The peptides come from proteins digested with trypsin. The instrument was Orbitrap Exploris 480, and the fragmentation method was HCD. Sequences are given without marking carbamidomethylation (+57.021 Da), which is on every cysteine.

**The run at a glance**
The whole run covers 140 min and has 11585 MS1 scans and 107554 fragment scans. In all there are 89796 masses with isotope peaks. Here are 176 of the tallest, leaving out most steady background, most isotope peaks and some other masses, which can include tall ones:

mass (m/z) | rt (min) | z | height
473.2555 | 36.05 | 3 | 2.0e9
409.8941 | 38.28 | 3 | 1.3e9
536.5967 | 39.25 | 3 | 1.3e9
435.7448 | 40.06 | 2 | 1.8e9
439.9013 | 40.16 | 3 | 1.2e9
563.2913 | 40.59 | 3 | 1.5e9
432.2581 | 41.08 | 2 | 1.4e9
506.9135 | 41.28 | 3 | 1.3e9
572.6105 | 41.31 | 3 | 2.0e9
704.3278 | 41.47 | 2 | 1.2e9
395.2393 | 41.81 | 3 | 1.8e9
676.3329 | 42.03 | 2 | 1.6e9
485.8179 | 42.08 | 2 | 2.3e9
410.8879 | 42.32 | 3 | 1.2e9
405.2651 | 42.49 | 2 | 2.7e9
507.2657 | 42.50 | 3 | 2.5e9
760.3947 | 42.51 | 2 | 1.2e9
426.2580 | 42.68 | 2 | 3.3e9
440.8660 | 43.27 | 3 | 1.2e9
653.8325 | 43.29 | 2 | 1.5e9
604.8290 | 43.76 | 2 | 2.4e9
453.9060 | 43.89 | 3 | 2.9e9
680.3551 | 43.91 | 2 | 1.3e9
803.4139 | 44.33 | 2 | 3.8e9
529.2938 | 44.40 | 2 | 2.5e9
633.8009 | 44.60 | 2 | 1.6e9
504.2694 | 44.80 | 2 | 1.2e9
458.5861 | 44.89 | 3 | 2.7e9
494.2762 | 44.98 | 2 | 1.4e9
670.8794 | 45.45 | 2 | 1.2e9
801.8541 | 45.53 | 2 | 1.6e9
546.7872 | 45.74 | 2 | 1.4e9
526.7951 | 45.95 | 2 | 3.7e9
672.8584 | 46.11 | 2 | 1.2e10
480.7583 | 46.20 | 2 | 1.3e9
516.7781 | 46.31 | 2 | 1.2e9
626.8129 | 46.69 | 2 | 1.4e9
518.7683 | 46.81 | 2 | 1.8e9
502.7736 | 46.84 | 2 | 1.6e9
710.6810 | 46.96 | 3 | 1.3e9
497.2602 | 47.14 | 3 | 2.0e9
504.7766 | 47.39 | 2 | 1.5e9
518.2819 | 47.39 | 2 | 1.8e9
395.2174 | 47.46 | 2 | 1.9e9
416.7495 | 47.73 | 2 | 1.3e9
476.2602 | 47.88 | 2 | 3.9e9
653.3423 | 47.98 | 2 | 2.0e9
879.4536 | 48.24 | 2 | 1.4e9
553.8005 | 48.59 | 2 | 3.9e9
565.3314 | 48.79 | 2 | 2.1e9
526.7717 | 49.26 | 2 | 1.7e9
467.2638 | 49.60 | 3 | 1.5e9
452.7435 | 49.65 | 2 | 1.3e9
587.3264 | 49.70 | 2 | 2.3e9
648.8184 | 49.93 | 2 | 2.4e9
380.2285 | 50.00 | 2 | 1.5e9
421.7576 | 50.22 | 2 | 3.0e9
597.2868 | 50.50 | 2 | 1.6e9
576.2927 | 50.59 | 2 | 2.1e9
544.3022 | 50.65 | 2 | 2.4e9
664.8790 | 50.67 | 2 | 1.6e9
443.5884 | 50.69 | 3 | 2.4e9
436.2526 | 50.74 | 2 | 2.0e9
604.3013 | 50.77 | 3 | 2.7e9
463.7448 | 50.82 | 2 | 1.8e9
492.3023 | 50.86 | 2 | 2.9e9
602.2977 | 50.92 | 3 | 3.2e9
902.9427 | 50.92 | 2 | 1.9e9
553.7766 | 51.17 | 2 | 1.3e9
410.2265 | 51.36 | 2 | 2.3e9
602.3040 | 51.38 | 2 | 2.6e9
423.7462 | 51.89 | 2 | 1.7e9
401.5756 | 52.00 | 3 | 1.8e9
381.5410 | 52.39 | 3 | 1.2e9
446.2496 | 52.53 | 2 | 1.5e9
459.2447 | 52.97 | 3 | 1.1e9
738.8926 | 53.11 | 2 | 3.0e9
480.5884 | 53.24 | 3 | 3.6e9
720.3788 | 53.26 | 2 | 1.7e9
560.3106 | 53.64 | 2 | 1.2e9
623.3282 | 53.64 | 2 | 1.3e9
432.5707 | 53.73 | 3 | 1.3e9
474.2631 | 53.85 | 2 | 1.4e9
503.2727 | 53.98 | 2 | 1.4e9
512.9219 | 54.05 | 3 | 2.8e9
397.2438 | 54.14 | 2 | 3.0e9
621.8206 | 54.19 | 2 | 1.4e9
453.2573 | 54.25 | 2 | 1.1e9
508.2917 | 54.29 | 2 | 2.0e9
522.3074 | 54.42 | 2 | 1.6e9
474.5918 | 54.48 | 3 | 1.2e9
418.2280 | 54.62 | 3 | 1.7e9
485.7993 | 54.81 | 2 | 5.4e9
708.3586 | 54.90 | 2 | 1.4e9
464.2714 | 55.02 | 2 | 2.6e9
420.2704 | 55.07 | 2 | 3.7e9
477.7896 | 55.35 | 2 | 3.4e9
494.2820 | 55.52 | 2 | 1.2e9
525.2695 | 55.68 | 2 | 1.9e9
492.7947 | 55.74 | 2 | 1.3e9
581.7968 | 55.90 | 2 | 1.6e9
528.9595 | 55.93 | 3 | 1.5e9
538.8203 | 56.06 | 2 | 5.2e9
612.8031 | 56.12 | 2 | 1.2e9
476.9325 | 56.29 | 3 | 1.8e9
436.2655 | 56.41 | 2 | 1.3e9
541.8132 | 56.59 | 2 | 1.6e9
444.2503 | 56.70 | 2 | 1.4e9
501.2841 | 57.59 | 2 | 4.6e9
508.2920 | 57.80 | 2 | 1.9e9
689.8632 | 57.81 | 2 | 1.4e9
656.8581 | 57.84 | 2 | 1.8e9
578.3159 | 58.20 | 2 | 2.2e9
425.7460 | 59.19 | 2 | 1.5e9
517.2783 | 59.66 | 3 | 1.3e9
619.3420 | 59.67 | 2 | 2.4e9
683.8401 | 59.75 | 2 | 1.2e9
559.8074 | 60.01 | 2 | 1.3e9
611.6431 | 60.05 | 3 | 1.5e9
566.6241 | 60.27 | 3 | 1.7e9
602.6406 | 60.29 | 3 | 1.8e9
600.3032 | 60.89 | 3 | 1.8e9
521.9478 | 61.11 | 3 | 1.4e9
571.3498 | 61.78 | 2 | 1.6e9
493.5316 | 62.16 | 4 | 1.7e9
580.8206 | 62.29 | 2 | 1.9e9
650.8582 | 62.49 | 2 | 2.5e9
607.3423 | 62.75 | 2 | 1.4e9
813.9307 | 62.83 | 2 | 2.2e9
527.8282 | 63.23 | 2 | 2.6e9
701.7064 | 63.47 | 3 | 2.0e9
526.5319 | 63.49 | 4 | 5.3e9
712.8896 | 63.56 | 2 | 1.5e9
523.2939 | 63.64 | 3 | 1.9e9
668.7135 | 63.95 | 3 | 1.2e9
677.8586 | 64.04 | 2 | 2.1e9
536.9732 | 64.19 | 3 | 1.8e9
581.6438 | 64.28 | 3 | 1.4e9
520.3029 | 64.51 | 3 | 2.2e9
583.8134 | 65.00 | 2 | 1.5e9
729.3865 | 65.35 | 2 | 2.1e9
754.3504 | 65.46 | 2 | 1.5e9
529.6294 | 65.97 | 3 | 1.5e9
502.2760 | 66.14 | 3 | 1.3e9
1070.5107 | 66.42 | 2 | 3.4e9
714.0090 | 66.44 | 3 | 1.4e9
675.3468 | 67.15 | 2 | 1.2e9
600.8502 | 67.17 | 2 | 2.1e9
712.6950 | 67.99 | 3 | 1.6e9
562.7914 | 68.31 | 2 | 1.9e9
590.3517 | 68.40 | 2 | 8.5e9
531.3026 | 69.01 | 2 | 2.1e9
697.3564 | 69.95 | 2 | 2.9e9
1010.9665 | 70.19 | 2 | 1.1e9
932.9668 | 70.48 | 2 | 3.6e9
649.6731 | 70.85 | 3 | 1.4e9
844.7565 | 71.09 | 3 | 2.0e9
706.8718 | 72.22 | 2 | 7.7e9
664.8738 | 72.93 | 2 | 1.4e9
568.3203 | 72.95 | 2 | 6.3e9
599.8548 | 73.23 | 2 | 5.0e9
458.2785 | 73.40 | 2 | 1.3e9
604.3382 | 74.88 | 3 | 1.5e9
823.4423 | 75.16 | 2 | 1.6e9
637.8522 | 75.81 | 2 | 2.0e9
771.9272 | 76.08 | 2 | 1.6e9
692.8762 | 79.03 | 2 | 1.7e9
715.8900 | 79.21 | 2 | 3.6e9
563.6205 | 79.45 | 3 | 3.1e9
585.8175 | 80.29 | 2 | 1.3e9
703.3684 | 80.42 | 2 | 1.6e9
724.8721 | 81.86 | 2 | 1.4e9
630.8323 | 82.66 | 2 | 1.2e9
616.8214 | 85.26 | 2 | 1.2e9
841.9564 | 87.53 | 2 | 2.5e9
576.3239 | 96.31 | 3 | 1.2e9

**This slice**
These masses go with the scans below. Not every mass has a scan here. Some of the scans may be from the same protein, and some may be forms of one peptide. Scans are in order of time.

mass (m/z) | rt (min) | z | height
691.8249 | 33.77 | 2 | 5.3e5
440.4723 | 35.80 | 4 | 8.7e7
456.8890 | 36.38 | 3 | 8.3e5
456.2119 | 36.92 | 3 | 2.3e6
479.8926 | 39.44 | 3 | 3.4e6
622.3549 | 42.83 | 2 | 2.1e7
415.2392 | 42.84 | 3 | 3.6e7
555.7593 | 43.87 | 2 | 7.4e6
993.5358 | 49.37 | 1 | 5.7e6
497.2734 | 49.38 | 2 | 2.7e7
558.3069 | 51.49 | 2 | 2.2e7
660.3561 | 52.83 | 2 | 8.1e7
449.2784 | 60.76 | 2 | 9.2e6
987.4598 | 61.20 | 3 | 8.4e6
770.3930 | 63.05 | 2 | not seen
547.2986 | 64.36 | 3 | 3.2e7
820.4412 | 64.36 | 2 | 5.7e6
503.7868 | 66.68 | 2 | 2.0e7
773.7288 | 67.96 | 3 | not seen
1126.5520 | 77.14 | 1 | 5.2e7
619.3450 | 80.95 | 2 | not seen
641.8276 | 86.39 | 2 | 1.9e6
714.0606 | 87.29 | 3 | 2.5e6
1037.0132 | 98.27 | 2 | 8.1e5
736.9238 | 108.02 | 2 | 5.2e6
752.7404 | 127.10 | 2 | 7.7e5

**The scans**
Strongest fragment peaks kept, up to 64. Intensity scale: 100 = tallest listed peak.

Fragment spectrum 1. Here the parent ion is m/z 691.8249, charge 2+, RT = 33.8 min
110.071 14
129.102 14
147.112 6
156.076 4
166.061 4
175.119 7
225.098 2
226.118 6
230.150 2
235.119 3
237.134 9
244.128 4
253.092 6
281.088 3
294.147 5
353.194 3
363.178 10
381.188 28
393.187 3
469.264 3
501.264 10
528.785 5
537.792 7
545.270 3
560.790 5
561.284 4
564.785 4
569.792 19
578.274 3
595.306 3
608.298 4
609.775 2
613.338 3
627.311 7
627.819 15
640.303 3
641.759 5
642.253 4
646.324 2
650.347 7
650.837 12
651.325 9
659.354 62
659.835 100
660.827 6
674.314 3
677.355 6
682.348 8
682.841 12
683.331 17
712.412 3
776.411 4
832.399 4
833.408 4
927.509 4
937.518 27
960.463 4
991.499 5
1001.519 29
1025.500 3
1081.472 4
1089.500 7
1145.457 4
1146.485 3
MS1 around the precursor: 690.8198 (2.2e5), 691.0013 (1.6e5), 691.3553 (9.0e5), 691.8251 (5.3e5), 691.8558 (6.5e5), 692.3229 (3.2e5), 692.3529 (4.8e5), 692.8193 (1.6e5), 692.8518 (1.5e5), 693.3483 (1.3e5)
Annotation:
* 110.071 = H immonium
* 175.119 = y1
* 469.264 = y9-CH4SO²⁺
* 501.264 = y9²⁺
* 537.792 = y10-CH4SO²⁺
* 561.284 = y10-NH3²⁺
* 569.792 = y10²⁺
* 595.306 = y11-CH4SO²⁺
* 613.338 = y6-CH4SO
* 627.311 = y11²⁺
* 712.412 = y7-CH4SO
* 776.411 = y7
* 937.518 = y9-CH4SO
* 1001.519 = y9
Proposed peptide: EDHPQVM(ox)NAAVR
Conf.: 0.50

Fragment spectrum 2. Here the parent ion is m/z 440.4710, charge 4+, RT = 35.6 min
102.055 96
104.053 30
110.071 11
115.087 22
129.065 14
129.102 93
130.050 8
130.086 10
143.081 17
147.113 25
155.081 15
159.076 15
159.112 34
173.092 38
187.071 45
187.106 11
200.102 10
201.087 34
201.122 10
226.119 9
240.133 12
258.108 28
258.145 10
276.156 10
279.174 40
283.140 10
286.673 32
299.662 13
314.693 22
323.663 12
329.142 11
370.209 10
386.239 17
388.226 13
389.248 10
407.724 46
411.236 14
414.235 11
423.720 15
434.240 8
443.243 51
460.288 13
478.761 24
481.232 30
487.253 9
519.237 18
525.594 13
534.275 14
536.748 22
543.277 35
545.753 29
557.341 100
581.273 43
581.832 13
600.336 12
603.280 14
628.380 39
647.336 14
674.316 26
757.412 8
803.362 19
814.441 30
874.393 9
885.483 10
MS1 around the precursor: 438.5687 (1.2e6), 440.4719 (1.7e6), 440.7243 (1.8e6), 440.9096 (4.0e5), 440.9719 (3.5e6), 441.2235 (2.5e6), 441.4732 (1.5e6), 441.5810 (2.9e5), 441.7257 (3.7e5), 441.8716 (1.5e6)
Annotation: nothing assigned
Proposed peptide: no confident match

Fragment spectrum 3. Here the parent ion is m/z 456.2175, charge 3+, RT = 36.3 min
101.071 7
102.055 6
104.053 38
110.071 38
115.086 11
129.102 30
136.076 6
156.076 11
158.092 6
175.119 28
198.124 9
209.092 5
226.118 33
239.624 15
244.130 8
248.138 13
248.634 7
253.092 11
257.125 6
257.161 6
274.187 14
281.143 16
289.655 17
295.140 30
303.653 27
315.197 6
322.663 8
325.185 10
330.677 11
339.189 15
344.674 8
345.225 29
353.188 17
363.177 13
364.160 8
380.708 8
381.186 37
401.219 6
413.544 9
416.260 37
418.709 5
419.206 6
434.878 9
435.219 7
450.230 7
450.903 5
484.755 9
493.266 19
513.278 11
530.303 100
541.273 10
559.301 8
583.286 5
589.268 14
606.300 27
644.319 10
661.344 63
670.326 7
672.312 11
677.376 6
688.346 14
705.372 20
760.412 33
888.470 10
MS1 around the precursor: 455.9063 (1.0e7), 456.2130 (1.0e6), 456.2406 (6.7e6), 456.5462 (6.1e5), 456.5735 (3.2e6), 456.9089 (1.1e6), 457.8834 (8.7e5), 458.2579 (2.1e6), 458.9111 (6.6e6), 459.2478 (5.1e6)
Annotation:
* 101.071 = Q immonium
* 102.055 = a1
* 104.053 = M immonium
* 110.071 = H immonium
* 158.092 = y1-NH3
* 175.119 = y1
* 198.124 = int. PQ-CO
* 226.118 = int. PQ
* 253.092 = int. DH
* 257.125 = int. NAA
* 257.161 = y2-NH3
* 274.187 = y2
* 322.663 = y6-NH3²⁺
* 325.185 = int. PQV
* 345.225 = y3
* 363.177 = int. HPQ
* 380.708 = y7²⁺
* 416.260 = y4
* 484.755 = y9-NH3²⁺
* 493.266 = y9²⁺
* 513.278 = y5-NH3
* 530.303 = y5
* 644.319 = y6-NH3
* 661.344 = y6
* 760.412 = y7
* 888.470 = y8
Proposed peptide: EDHPQVMNAAVR
Conf.: 0.90

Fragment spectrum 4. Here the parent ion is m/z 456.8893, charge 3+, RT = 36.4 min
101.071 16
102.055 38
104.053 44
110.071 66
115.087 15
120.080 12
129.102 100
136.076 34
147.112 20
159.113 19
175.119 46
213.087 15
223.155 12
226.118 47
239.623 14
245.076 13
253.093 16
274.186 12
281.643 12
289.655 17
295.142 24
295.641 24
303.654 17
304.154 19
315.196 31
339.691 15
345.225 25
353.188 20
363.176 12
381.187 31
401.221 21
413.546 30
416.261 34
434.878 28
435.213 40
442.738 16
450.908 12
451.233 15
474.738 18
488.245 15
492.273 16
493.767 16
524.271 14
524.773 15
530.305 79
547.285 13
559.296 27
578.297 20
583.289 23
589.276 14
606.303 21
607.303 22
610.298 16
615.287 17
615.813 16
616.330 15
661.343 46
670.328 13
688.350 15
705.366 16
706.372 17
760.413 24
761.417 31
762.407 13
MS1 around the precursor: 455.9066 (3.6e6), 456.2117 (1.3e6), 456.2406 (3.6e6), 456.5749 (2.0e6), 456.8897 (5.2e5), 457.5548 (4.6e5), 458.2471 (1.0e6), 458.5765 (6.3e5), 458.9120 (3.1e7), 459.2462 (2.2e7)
Annotation:
* 101.071 = Q immonium
* 102.055 = a1
* 104.053 = M immonium
* 110.071 = H immonium
* 175.119 = y1
* 245.076 = b2
* 274.186 = y2
* 345.225 = y3
* 363.176 = int. HPQ
* 416.261 = y4
* 530.305 = y5
* 610.298 = y11-H2O²⁺
* 661.343 = y6
* 760.413 = y7
* 761.417 = y7 13C
Proposed peptide: EDHPQVMNAAVR selected as M+2
Conf.: 0.98

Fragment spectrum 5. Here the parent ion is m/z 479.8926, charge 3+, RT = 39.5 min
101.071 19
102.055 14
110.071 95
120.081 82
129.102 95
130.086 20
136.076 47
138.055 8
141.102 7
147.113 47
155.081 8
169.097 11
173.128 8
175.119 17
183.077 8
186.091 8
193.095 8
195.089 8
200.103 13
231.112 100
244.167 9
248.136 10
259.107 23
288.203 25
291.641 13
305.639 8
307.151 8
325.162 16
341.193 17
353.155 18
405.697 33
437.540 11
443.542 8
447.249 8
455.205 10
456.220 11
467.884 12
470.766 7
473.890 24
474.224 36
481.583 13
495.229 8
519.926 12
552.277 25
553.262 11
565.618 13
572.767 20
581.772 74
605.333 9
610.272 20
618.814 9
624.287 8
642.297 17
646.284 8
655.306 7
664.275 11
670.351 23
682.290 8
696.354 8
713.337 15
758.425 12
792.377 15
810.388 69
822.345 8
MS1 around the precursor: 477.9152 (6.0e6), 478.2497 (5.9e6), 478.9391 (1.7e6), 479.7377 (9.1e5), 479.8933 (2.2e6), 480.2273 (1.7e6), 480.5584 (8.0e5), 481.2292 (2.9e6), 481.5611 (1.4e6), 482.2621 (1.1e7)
Annotation:
* 101.071 = a1
* 110.071 = H immonium
* 120.081 = F immonium
* 129.102 = y1-H2O
* 130.086 = y1-NH3
* 141.102 = int. PA-CO
* 147.113 = y1
* 169.097 = int. PA
* 195.089 = int. GH
* 248.136 = a2
* 259.107 = b2-NH3
* 305.639 = b6-H2O²⁺
* 341.193 = y3
* 353.155 = int. GGTH
* 405.697 = y7²⁺
* 456.220 = y4
* 473.890 = prec-H2O³⁺
* 474.224 = y8²⁺
* 553.262 = y10²⁺
* 572.767 = y11-H2O²⁺
* 581.772 = y11²⁺
* 610.272 = b6-H2O
* 624.287 = y5-H2O
* 642.297 = y5
* 646.284 = b12²⁺
* 655.306 = y12²⁺
* 713.337 = y6
* 792.377 = y7-H2O
* 810.388 = y7
Proposed peptide: QFGGTHPAWDGHK
Conf.: 0.99

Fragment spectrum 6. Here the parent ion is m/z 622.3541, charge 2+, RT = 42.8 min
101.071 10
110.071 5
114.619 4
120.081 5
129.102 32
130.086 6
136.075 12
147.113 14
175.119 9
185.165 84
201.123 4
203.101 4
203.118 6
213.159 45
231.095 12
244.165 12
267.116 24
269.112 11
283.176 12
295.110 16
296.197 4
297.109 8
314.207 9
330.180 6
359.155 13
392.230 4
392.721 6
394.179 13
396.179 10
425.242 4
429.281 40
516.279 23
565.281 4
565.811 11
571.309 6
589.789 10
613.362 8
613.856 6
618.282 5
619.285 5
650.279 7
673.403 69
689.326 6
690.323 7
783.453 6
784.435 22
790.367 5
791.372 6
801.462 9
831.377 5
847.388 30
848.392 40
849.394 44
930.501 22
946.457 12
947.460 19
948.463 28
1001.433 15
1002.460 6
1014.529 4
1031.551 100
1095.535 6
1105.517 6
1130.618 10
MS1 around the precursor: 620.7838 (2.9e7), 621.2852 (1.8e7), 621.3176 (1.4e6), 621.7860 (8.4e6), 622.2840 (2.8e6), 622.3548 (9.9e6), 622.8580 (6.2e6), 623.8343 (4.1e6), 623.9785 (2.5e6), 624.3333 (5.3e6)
Annotation:
* 101.071 = Q immonium
* 120.081 = F immonium
* 129.102 = y1-H2O
* 130.086 = y1-NH3
* 147.113 = y1
* 185.165 = a2
* 201.123 = int. VT
* 213.159 = b2
* 283.176 = int. PGK
* 296.197 = b3-H2O
* 314.207 = b3
* 359.155 = int. TEQ
* 392.721 = y7-NH3²⁺
* 425.242 = b4-H2O
* 429.281 = y4
* 516.279 = y9²⁺
* 565.811 = y10²⁺
* 571.309 = b5
* 673.403 = y6
* 784.435 = y7-NH3
* 801.462 = y7
* 930.501 = y8
* 1014.529 = y9-NH3
* 1031.551 = y9
* 1130.618 = y10
Proposed peptide: IVTEQPFPGKK
Conf.: 0.99
Apparently also in the isolation window: M(ox)FVGTAAQEDR [z=2] - y1 175.119, b2 295.110, b3 394.179, y5 618.282, y7 790.367, y8 847.388, y9 946.457

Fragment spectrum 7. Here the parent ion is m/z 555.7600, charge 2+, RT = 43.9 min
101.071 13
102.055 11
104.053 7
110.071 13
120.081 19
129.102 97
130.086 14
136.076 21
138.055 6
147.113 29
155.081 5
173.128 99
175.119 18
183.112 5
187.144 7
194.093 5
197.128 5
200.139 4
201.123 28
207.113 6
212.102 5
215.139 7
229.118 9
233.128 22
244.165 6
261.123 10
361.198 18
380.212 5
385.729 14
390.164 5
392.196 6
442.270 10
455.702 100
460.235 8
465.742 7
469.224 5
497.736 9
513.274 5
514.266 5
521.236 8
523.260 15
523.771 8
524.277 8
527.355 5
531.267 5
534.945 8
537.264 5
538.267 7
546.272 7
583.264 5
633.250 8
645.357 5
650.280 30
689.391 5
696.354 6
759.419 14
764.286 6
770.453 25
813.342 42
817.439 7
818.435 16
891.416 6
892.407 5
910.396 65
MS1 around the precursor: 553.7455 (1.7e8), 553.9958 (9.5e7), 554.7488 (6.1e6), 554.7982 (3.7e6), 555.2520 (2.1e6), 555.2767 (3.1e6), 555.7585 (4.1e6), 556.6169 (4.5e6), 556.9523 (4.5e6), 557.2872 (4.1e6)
Annotation:
* 102.055 = E immonium
* 104.053 = M immonium
* 129.102 = y1-H2O
* 130.086 = y1-NH3
* 136.076 = Y immonium
* 147.113 = y1
* 173.128 = a2
* 183.112 = b2-H2O
* 197.128 = int. VP
* 201.123 = b2
* 261.123 = y4²⁺
* 390.164 = int. PYE
* 392.196 = y3
* 455.702 = y7²⁺
* 521.236 = y4
* 633.250 = y5-NH3
* 650.280 = y5
* 764.286 = int. PYEENM
* 813.342 = y6
* 910.396 = y7
Proposed peptide: TVPYEENMK
Conf.: 0.99

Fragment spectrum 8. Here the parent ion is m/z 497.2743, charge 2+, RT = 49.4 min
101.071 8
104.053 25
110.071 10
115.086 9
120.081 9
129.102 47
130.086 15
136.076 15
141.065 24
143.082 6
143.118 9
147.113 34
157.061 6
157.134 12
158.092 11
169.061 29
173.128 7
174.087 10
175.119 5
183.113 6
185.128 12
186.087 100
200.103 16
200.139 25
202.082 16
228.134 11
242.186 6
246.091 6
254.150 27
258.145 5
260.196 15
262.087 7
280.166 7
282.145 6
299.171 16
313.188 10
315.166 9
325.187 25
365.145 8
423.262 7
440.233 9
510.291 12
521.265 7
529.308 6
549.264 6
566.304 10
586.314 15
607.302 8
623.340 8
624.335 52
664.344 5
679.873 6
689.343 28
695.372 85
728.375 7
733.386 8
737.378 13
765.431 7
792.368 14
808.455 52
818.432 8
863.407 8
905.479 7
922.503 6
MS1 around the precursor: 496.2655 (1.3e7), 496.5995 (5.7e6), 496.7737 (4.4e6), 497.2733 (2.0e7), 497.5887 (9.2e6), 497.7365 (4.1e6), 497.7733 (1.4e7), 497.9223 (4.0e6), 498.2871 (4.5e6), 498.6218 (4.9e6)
Annotation:
* 129.102 = y1-H2O
* 130.086 = y1-NH3
* 136.076 = Y immonium
* 147.113 = y1
* 157.134 = int. LA-CO
* 158.092 = a2
* 169.061 = b2-NH3
* 174.087 = int. NS-CO
* 185.128 = int. LA
* 186.087 = b2
* 200.139 = int. NL-CO
* 202.082 = int. NS
* 228.134 = int. NL
* 242.186 = y2-H2O
* 260.196 = y2
* 282.145 = b3-NH3
* 299.171 = b3
* 365.145 = int. NSY
* 423.262 = y3
* 510.291 = y4
* 607.302 = y5-NH3
* 624.335 = y5
* 695.372 = y6
* 808.455 = y7
* 905.479 = y8-NH3
* 922.503 = y8
Proposed peptide: ANLANSYLK
Conf.: 0.99

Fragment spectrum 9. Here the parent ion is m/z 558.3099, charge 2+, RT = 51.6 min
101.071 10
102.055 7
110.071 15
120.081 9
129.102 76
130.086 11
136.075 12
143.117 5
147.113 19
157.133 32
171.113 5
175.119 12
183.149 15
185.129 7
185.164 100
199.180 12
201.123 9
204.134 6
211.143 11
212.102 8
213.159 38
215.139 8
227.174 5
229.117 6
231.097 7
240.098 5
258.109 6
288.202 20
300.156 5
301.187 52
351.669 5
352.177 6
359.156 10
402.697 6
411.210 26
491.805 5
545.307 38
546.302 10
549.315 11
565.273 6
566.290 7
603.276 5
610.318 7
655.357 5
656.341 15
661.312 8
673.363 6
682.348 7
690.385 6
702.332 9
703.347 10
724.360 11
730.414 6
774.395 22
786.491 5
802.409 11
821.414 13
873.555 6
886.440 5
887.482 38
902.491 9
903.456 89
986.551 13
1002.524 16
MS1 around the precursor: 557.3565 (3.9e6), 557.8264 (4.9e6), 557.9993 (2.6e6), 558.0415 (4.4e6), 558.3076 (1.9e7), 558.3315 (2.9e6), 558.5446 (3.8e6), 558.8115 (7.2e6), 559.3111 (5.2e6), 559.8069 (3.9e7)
Against scan 6, the neutral mass is about 128.09 Da lighter. The peaks in common include scan 6's b2 and y1. Shifted by that mass: that scan's y4 to 301.187 (y3 here), y6 to 545.307 (y5 here), y7 to 673.363 (y6 here), y8 to 802.409 (y7 here), y9 to 903.456 (y8 here).
Annotation:
* 101.071 = Q immonium
* 102.055 = E immonium
* 120.081 = F immonium
* 129.102 = y1-H2O
* 130.086 = y1-NH3
* 147.113 = y1
* 185.164 = a2
* 201.123 = int. VT
* 204.134 = y2
* 213.159 = b2
* 231.097 = int. TE
* 240.098 = int. EQ-H2O
* 258.109 = int. EQ
* 301.187 = y3
* 359.156 = int. TEQ
* 545.307 = y5
* 656.341 = y6-NH3
* 673.363 = y6
* 802.409 = y7
* 903.456 = y8
* 1002.524 = y9
Proposed peptide: IVTEQPFPGK
Conf.: 0.99
Apparently also in the isolation window: KVILDEIER [z=2] - y1 175.119, y5 661.312, y6 774.395, y7 887.482, y8 986.551

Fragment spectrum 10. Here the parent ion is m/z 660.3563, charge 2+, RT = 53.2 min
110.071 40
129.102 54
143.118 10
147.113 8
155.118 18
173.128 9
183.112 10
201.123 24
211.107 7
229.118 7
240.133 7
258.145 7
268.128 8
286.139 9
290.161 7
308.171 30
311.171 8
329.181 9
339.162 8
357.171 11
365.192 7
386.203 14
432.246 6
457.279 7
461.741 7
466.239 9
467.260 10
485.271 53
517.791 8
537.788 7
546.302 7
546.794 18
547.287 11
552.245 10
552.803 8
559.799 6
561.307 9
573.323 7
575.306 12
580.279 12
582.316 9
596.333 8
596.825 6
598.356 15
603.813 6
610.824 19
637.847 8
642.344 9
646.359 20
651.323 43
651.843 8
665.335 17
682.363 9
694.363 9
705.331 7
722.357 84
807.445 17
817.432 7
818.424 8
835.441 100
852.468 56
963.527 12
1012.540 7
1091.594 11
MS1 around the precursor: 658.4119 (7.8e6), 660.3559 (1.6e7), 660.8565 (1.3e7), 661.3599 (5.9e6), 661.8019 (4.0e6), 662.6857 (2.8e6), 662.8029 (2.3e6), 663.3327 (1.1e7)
Annotation:
* 129.102 = y1-H2O
* 147.113 = y1
* 365.192 = y3
* 517.791 = y10²⁺
* 580.279 = y5
* 598.356 = b5
* 651.323 = y6
* 651.843 = prec-NH3²⁺
* 705.331 = y7-NH3
* 722.357 = y7
* 817.432 = y8-H2O
* 818.424 = y8-NH3
* 835.441 = y8
* 963.527 = y9
Proposed peptide: ERAKLAAQSAM(ox)K
Conf.: 0.99

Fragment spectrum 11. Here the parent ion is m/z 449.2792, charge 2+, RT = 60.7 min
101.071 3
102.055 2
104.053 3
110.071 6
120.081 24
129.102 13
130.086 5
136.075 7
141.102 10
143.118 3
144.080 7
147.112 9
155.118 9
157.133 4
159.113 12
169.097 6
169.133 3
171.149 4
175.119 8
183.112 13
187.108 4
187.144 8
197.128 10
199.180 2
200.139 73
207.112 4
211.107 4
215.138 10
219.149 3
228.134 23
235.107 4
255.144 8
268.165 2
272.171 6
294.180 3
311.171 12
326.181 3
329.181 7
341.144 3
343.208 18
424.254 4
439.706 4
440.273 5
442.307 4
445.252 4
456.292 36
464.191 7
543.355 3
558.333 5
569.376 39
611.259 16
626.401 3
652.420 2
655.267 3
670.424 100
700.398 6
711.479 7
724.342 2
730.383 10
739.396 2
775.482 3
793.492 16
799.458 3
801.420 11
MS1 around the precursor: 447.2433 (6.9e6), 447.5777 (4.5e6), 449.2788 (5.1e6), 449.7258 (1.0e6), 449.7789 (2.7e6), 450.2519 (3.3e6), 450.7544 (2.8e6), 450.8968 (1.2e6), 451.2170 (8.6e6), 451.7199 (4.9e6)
Annotation:
* 141.102 = int. AP-CO
* 169.097 = int. AP
* 175.119 = y1
* 187.144 = int. LT-CO
* 197.128 = int. LT-H2O
* 200.139 = a2
* 211.107 = b2-NH3
* 215.138 = int. LT
* 228.134 = b2
* 255.144 = y2-NH3
* 272.171 = y2
* 311.171 = b3-H2O
* 326.181 = y3-NH3
* 329.181 = b3
* 343.208 = y3
* 424.254 = b4-H2O
* 440.273 = prec-H2O²⁺
* 456.292 = y4
* 569.376 = y5
* 670.424 = y6
Proposed peptide: NLTLIAPR
Conf.: 0.99

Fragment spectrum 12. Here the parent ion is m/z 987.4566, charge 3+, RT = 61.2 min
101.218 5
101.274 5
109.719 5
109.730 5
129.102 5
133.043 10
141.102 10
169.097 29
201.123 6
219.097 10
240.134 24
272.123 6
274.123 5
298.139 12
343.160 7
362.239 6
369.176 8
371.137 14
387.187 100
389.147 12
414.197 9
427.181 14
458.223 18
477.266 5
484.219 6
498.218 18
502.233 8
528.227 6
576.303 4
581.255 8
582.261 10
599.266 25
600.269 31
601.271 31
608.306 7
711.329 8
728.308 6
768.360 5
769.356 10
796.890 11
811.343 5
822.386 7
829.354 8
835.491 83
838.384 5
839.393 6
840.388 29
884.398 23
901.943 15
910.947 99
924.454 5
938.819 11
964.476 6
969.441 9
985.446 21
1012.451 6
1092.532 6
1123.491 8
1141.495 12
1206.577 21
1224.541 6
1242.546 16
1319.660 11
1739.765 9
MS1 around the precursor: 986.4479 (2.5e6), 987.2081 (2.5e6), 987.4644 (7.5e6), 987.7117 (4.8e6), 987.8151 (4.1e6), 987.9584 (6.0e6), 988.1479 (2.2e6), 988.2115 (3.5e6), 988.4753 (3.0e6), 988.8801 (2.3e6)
Annotation: nothing assigned
Proposed peptide: not identified

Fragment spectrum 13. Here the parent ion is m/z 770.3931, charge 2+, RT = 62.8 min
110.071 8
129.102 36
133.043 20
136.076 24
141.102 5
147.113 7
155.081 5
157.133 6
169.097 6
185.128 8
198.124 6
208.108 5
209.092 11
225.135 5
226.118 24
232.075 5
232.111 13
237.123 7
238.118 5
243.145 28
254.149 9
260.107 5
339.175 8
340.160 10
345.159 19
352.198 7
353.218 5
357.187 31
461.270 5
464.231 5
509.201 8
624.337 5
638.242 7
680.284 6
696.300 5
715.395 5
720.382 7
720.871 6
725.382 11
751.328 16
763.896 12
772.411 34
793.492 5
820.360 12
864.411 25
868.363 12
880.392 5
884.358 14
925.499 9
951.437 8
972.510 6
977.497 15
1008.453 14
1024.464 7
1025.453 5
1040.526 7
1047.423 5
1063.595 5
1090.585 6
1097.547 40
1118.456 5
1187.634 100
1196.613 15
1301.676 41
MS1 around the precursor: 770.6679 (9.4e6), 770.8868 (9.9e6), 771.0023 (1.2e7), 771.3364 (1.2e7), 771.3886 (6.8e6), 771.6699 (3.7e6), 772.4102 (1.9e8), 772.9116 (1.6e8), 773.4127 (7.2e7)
Annotation:
* 129.102 = y1-H2O
* 133.043 = C(cam) immonium
* 136.076 = Y immonium
* 147.113 = y1
* 157.133 = a2
* 185.128 = b2
* 345.159 = b3
* 461.270 = y5
* 624.337 = y6
* 725.382 = y7
* 925.499 = y9
Proposed peptide: IACVGNSITYGSGIK
Conf.: 0.90
Apparently also in the isolation window: TLHPDNMAAGPASYGMTDTM(ox)GR [z=3] - b3 352.198, y6 696.300, b8 880.392, y8 884.358, b9 951.437, b10 1008.453, y9 1047.423

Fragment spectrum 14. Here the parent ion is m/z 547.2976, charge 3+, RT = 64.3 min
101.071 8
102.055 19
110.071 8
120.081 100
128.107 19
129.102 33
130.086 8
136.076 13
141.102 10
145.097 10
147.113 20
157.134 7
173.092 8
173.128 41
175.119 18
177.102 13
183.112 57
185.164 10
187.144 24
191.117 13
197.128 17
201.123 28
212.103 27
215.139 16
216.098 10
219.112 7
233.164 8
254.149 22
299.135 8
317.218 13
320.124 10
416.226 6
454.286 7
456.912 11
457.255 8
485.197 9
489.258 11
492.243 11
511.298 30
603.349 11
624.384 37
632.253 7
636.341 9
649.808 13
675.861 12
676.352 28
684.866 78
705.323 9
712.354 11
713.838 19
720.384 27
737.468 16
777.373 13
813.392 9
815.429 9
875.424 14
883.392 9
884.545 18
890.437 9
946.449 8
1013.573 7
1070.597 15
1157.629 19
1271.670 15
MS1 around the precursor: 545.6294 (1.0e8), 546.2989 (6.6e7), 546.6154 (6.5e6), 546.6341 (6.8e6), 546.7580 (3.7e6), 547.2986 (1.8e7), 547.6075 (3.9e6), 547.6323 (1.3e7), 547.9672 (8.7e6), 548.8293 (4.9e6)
Annotation:
* 102.055 = E immonium
* 110.071 = H immonium
* 120.081 = F immonium
* 129.102 = y1-H2O
* 130.086 = y1-NH3
* 145.097 = int. TA-CO
* 147.113 = y1
* 173.092 = int. TA
* 173.128 = a2
* 183.112 = b2-H2O
* 201.123 = b2
* 212.103 = int. PN
* 254.149 = b3-H2O
* 299.135 = int. PNS
* 317.218 = y3
* 456.912 = y13³⁺
* 485.197 = int. PNSGE
* 511.298 = y5
* 624.384 = y6
* 636.341 = y12²⁺
* 675.861 = y13-H2O²⁺
* 676.352 = y13-NH3²⁺
* 684.866 = y13²⁺
* 720.384 = y14²⁺
* 737.468 = y7
* 1013.573 = y9
* 1070.597 = y10
* 1157.629 = y11
* 1271.670 = y12
Proposed peptide: VTAPNSGEFILGHGLK
Conf.: 0.99

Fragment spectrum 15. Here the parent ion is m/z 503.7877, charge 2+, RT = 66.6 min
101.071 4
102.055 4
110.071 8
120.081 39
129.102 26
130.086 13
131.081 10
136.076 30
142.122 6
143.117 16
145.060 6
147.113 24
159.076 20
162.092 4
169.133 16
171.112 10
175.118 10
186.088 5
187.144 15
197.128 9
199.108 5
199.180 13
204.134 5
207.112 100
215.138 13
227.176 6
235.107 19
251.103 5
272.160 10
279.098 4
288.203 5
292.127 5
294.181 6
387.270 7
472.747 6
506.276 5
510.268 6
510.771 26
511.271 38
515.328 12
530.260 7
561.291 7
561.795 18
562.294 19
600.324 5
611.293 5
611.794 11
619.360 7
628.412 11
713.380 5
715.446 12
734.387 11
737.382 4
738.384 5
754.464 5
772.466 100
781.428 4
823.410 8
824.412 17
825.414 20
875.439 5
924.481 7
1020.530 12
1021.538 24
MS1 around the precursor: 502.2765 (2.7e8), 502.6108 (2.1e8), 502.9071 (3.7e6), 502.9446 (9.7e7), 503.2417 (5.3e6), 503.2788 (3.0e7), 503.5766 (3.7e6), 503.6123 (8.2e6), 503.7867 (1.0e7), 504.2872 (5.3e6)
Annotation:
* 101.071 = Q immonium
* 120.081 = F immonium
* 175.118 = y1
* 207.112 = a2
* 235.107 = b2
* 288.203 = y2
* 292.127 = b3
* 387.270 = y3
* 515.328 = y4
* 628.412 = y5
* 715.446 = y6
* 772.466 = y7
Proposed peptide: SFGSLQVLR
Conf.: 0.99

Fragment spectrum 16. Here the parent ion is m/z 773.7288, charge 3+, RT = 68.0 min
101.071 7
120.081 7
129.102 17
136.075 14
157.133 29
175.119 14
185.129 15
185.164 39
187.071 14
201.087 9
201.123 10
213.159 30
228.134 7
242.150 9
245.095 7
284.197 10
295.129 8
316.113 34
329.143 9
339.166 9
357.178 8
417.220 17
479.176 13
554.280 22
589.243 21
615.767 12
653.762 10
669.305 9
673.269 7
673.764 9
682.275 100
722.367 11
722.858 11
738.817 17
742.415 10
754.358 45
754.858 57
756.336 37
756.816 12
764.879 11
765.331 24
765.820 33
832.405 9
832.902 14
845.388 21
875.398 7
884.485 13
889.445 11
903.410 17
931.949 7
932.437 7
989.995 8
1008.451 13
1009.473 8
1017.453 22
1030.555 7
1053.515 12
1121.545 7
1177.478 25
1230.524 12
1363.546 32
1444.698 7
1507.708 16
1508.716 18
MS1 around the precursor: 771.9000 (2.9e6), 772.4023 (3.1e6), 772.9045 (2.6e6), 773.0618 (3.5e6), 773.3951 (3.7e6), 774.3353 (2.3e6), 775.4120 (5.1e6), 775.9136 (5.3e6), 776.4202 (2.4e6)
Annotation: nothing assigned
Proposed peptide: not identified

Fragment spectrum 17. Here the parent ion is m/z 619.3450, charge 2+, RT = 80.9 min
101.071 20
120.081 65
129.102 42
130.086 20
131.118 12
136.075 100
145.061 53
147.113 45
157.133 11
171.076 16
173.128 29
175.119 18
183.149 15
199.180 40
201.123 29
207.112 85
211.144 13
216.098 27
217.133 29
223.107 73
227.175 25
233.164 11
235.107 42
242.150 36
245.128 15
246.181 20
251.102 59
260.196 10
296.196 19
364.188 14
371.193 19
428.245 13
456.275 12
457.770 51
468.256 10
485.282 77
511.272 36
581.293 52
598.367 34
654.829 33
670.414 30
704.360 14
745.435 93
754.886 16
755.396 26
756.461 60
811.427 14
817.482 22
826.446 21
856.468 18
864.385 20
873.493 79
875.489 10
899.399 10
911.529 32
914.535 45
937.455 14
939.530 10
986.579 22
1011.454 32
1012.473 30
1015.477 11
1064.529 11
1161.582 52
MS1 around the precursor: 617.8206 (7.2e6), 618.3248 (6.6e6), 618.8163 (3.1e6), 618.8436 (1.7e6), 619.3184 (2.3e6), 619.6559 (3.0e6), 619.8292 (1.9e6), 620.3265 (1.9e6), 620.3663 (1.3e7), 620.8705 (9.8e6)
Annotation:
* 101.071 = Q immonium
* 120.081 = F immonium
* 136.075 = Y immonium
* 175.119 = y1
* 223.107 = a2
* 251.102 = b2
* 364.188 = b3
* 468.256 = y4-NH3
* 485.282 = y4
* 598.367 = y5
* 745.435 = y6
* 856.468 = y7-NH3
* 873.493 = y7
* 986.579 = y8
Proposed peptide: SYIQFIPNVR selected as M+1
Conf.: 0.99

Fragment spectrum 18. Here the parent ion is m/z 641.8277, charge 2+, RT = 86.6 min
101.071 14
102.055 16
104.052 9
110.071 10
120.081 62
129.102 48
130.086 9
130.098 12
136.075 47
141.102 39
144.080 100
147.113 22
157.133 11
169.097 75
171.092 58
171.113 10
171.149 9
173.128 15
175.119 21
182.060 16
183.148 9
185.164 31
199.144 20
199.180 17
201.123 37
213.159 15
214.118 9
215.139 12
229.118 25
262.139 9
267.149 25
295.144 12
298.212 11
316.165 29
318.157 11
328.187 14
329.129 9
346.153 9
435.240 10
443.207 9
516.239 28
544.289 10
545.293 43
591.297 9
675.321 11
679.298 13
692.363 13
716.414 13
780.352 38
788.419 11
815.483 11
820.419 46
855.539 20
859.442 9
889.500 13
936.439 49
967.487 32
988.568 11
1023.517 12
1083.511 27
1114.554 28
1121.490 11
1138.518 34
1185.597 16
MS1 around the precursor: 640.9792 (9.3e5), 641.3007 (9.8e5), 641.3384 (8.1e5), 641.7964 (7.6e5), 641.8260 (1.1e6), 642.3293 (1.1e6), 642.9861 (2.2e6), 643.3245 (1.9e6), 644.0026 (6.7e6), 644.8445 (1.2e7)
Annotation:
* 120.081 = F immonium
* 129.102 = y1-H2O
* 130.086 = y1-NH3
* 141.102 = a2
* 147.113 = y1
* 169.097 = b2
* 262.139 = y2
* 316.165 = b3
* 545.293 = y5
* 591.297 = b6
* 692.363 = y6
* 820.419 = y8
* 967.487 = y9
* 1114.554 = y10
* 1185.597 = y11
Proposed peptide: PAFFGAFPSVDK
Conf.: 0.99

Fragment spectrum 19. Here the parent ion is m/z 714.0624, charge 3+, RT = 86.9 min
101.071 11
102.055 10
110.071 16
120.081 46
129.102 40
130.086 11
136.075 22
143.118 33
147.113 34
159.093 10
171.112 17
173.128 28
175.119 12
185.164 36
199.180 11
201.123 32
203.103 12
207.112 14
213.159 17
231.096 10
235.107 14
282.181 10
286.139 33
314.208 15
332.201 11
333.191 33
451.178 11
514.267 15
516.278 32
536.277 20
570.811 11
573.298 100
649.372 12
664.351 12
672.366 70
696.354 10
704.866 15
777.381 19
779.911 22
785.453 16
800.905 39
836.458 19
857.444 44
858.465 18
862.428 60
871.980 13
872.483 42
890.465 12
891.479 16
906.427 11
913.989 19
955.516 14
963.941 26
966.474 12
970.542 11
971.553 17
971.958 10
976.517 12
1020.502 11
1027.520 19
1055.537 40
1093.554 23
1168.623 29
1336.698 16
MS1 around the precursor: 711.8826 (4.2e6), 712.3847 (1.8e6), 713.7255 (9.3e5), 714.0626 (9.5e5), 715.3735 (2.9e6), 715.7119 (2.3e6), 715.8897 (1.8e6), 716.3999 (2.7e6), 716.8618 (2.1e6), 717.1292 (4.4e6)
Annotation:
* 102.055 = E immonium
* 129.102 = y1-H2O
* 130.086 = y1-NH3
* 143.118 = a2
* 147.113 = y1
* 171.112 = b2
* 286.139 = b3
* 516.278 = y6
* 573.298 = y7
* 672.366 = y8
* 785.453 = y9
* 872.483 = y10
* 971.553 = y11
* 976.517 = y20-NH3²⁺
* 1055.537 = b10
* 1168.623 = b11
* 1336.698 = b13-H2O
Proposed peptide: GIDLNIDKGEIVSIVGPSGAGK selected as M+1
Conf.: 0.90

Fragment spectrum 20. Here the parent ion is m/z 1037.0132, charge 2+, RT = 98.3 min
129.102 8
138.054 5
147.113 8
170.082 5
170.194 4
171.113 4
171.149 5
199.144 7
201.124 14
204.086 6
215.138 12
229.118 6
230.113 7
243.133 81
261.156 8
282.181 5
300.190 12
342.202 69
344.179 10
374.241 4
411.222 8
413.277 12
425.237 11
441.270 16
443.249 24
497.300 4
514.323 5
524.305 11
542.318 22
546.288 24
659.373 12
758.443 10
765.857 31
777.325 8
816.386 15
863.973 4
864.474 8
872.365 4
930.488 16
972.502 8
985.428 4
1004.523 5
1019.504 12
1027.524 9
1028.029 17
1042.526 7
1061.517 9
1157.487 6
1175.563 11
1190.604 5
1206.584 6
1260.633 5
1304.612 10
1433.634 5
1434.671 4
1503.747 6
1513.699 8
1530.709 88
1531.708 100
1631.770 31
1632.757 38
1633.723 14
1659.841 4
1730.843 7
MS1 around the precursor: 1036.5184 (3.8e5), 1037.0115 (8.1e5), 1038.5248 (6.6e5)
Annotation: nothing assigned
Proposed peptide: unassigned
Part of the spectrum fits: LEVVTPEENMGDVIGDLNK [z=2] - y1 147.113, b2 243.133, y2 261.156, b3 342.202, y3 374.241, b4 441.270, b5 542.318, y5 546.288, y6 659.373, y7 758.443, y9 930.488, y12 1304.612, y14 1530.709

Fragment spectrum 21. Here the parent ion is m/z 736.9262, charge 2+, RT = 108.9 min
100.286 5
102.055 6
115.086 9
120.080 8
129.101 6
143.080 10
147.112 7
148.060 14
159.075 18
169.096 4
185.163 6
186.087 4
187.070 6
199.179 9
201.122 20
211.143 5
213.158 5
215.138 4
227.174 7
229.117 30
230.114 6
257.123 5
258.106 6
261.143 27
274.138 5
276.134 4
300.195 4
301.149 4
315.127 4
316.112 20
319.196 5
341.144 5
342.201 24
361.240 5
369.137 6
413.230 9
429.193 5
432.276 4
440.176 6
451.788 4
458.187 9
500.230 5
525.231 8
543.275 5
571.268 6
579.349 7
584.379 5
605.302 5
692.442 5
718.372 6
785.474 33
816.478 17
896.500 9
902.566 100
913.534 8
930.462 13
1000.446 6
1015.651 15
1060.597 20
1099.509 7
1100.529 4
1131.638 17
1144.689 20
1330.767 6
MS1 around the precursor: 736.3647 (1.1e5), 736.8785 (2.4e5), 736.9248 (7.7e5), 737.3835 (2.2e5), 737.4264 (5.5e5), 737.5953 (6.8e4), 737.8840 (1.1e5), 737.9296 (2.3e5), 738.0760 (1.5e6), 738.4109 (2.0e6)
Annotation:
* 120.080 = F immonium
* 129.101 = y1-H2O
* 147.112 = y1
* 201.122 = a2
* 229.117 = b2
* 341.144 = int. QPD
* 342.201 = b3
* 361.240 = y3
* 785.474 = y7
* 896.500 = y8-NH3
* 913.534 = y8
* 1060.597 = y9
* 1131.638 = y10
Proposed peptide: DLLAFQPDIVTIK
Conf.: 0.90

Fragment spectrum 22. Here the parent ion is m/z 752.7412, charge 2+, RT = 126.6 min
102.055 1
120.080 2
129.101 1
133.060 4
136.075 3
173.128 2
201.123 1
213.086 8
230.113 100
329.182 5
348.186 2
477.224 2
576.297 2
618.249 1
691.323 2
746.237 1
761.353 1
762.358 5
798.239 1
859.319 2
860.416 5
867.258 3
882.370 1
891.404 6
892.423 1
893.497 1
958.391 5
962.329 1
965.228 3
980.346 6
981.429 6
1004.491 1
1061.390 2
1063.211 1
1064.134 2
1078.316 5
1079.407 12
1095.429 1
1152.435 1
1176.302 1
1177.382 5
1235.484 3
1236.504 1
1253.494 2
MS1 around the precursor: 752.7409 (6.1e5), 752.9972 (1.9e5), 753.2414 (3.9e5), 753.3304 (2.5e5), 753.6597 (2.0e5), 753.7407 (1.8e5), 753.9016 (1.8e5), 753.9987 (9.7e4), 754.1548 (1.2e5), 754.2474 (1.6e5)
Annotation: nothing assigned
Proposed peptide: unidentified
Part of the spectrum fits: YDTMHGQFDGTIEADVENSK [z=3] - y3 348.186, y5 576.297, y6 691.323, y7 762.358, y8 891.404, y9 1004.491, b10 1152.435, b11 1253.494

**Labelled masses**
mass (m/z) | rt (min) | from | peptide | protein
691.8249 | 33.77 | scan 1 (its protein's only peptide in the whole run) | EDHPQVM(ox)NAAVR (only a guess) | ntpB, if the peptide is right (rests on one peptide)
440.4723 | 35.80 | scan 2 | unlabelled | -
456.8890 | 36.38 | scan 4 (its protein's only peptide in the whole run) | EDHPQVMNAAVR selected as M+2 | ntpB (rests on one peptide)
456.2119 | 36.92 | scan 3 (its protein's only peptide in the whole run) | EDHPQVMNAAVR | ntpB (rests on one peptide)
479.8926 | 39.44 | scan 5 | QFGGTHPAWDGHK | Acetylxylan esterase (A0A6N2RGE6)
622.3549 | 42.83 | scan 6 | IVTEQPFPGKK | Acetylxylan esterase (A0A6N2RGE6)
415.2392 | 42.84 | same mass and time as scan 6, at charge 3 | IVTEQPFPGKK | Acetylxylan esterase (A0A6N2RGE6)
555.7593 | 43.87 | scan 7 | TVPYEENMK | Acetylxylan esterase (A0A6N2RGE6)
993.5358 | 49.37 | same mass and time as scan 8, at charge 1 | ANLANSYLK | Acetylxylan esterase (A0A6N2RGE6)
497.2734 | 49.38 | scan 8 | ANLANSYLK | Acetylxylan esterase (A0A6N2RGE6)
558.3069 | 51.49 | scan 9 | IVTEQPFPGK | Acetylxylan esterase (A0A6N2RGE6)
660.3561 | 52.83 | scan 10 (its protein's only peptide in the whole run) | ERAKLAAQSAM(ox)K | RagB/SusD family nutrient uptake outer membrane protein (A0A7J5PYM5) (rests on one peptide)
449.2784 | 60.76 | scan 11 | NLTLIAPR | Archaeal ATPase (A0A6N2TQU8)
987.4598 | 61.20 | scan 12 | unlabelled | -
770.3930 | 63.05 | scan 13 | IACVGNSITYGSGIK | Acetylxylan esterase (A0A6N2RGE6)
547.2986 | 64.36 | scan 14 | VTAPNSGEFILGHGLK | Archaeal ATPase (A0A6N2TQU8)
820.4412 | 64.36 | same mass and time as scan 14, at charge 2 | VTAPNSGEFILGHGLK | Archaeal ATPase (A0A6N2TQU8)
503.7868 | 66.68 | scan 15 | SFGSLQVLR | ABC transporter ATP-binding protein (A0A3E4KWN2)
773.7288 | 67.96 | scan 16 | unlabelled | -
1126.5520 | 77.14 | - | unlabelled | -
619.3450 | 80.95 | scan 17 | SYIQFIPNVR selected as M+1 | Archaeal ATPase (A0A6N2TQU8)
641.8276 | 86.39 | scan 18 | PAFFGAFPSVDK | Acetylxylan esterase (A0A6N2RGE6)
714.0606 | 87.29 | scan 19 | GIDLNIDKGEIVSIVGPSGAGK selected as M+1 | ABC transporter ATP-binding protein (A0A3E4KWN2)
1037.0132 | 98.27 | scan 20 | unlabelled | -
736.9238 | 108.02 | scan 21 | DLLAFQPDIVTIK | Acetylxylan esterase (A0A6N2RGE6)
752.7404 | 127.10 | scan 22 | unlabelled | -

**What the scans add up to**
- Scans 5, 6, 7, 8, 9, 13, 18 and 21: 8 peptides of Acetylxylan esterase (axeA1_1, A0A6N2RGE6, Bacteroides intestinalis). These scans cover residues 28-42, 89-101, 221-231, 267-278, 413-421, 476-484 and 650-662 of its 834 residues.
- Scans 11, 14 and 17: 3 peptides of Archaeal ATPase (BILFYP9_01683, A0A6N2TQU8, Bacteroides intestinalis). These scans cover residues 45-52, 186-195 and 327-342 of its 381 residues.
- Scans 15 and 19: 2 peptides of ABC transporter ATP-binding protein (DWX27_19820, A0A3E4KWN2, Bacteroides intestinalis). These scans cover residues 10-40 of its 218 residues.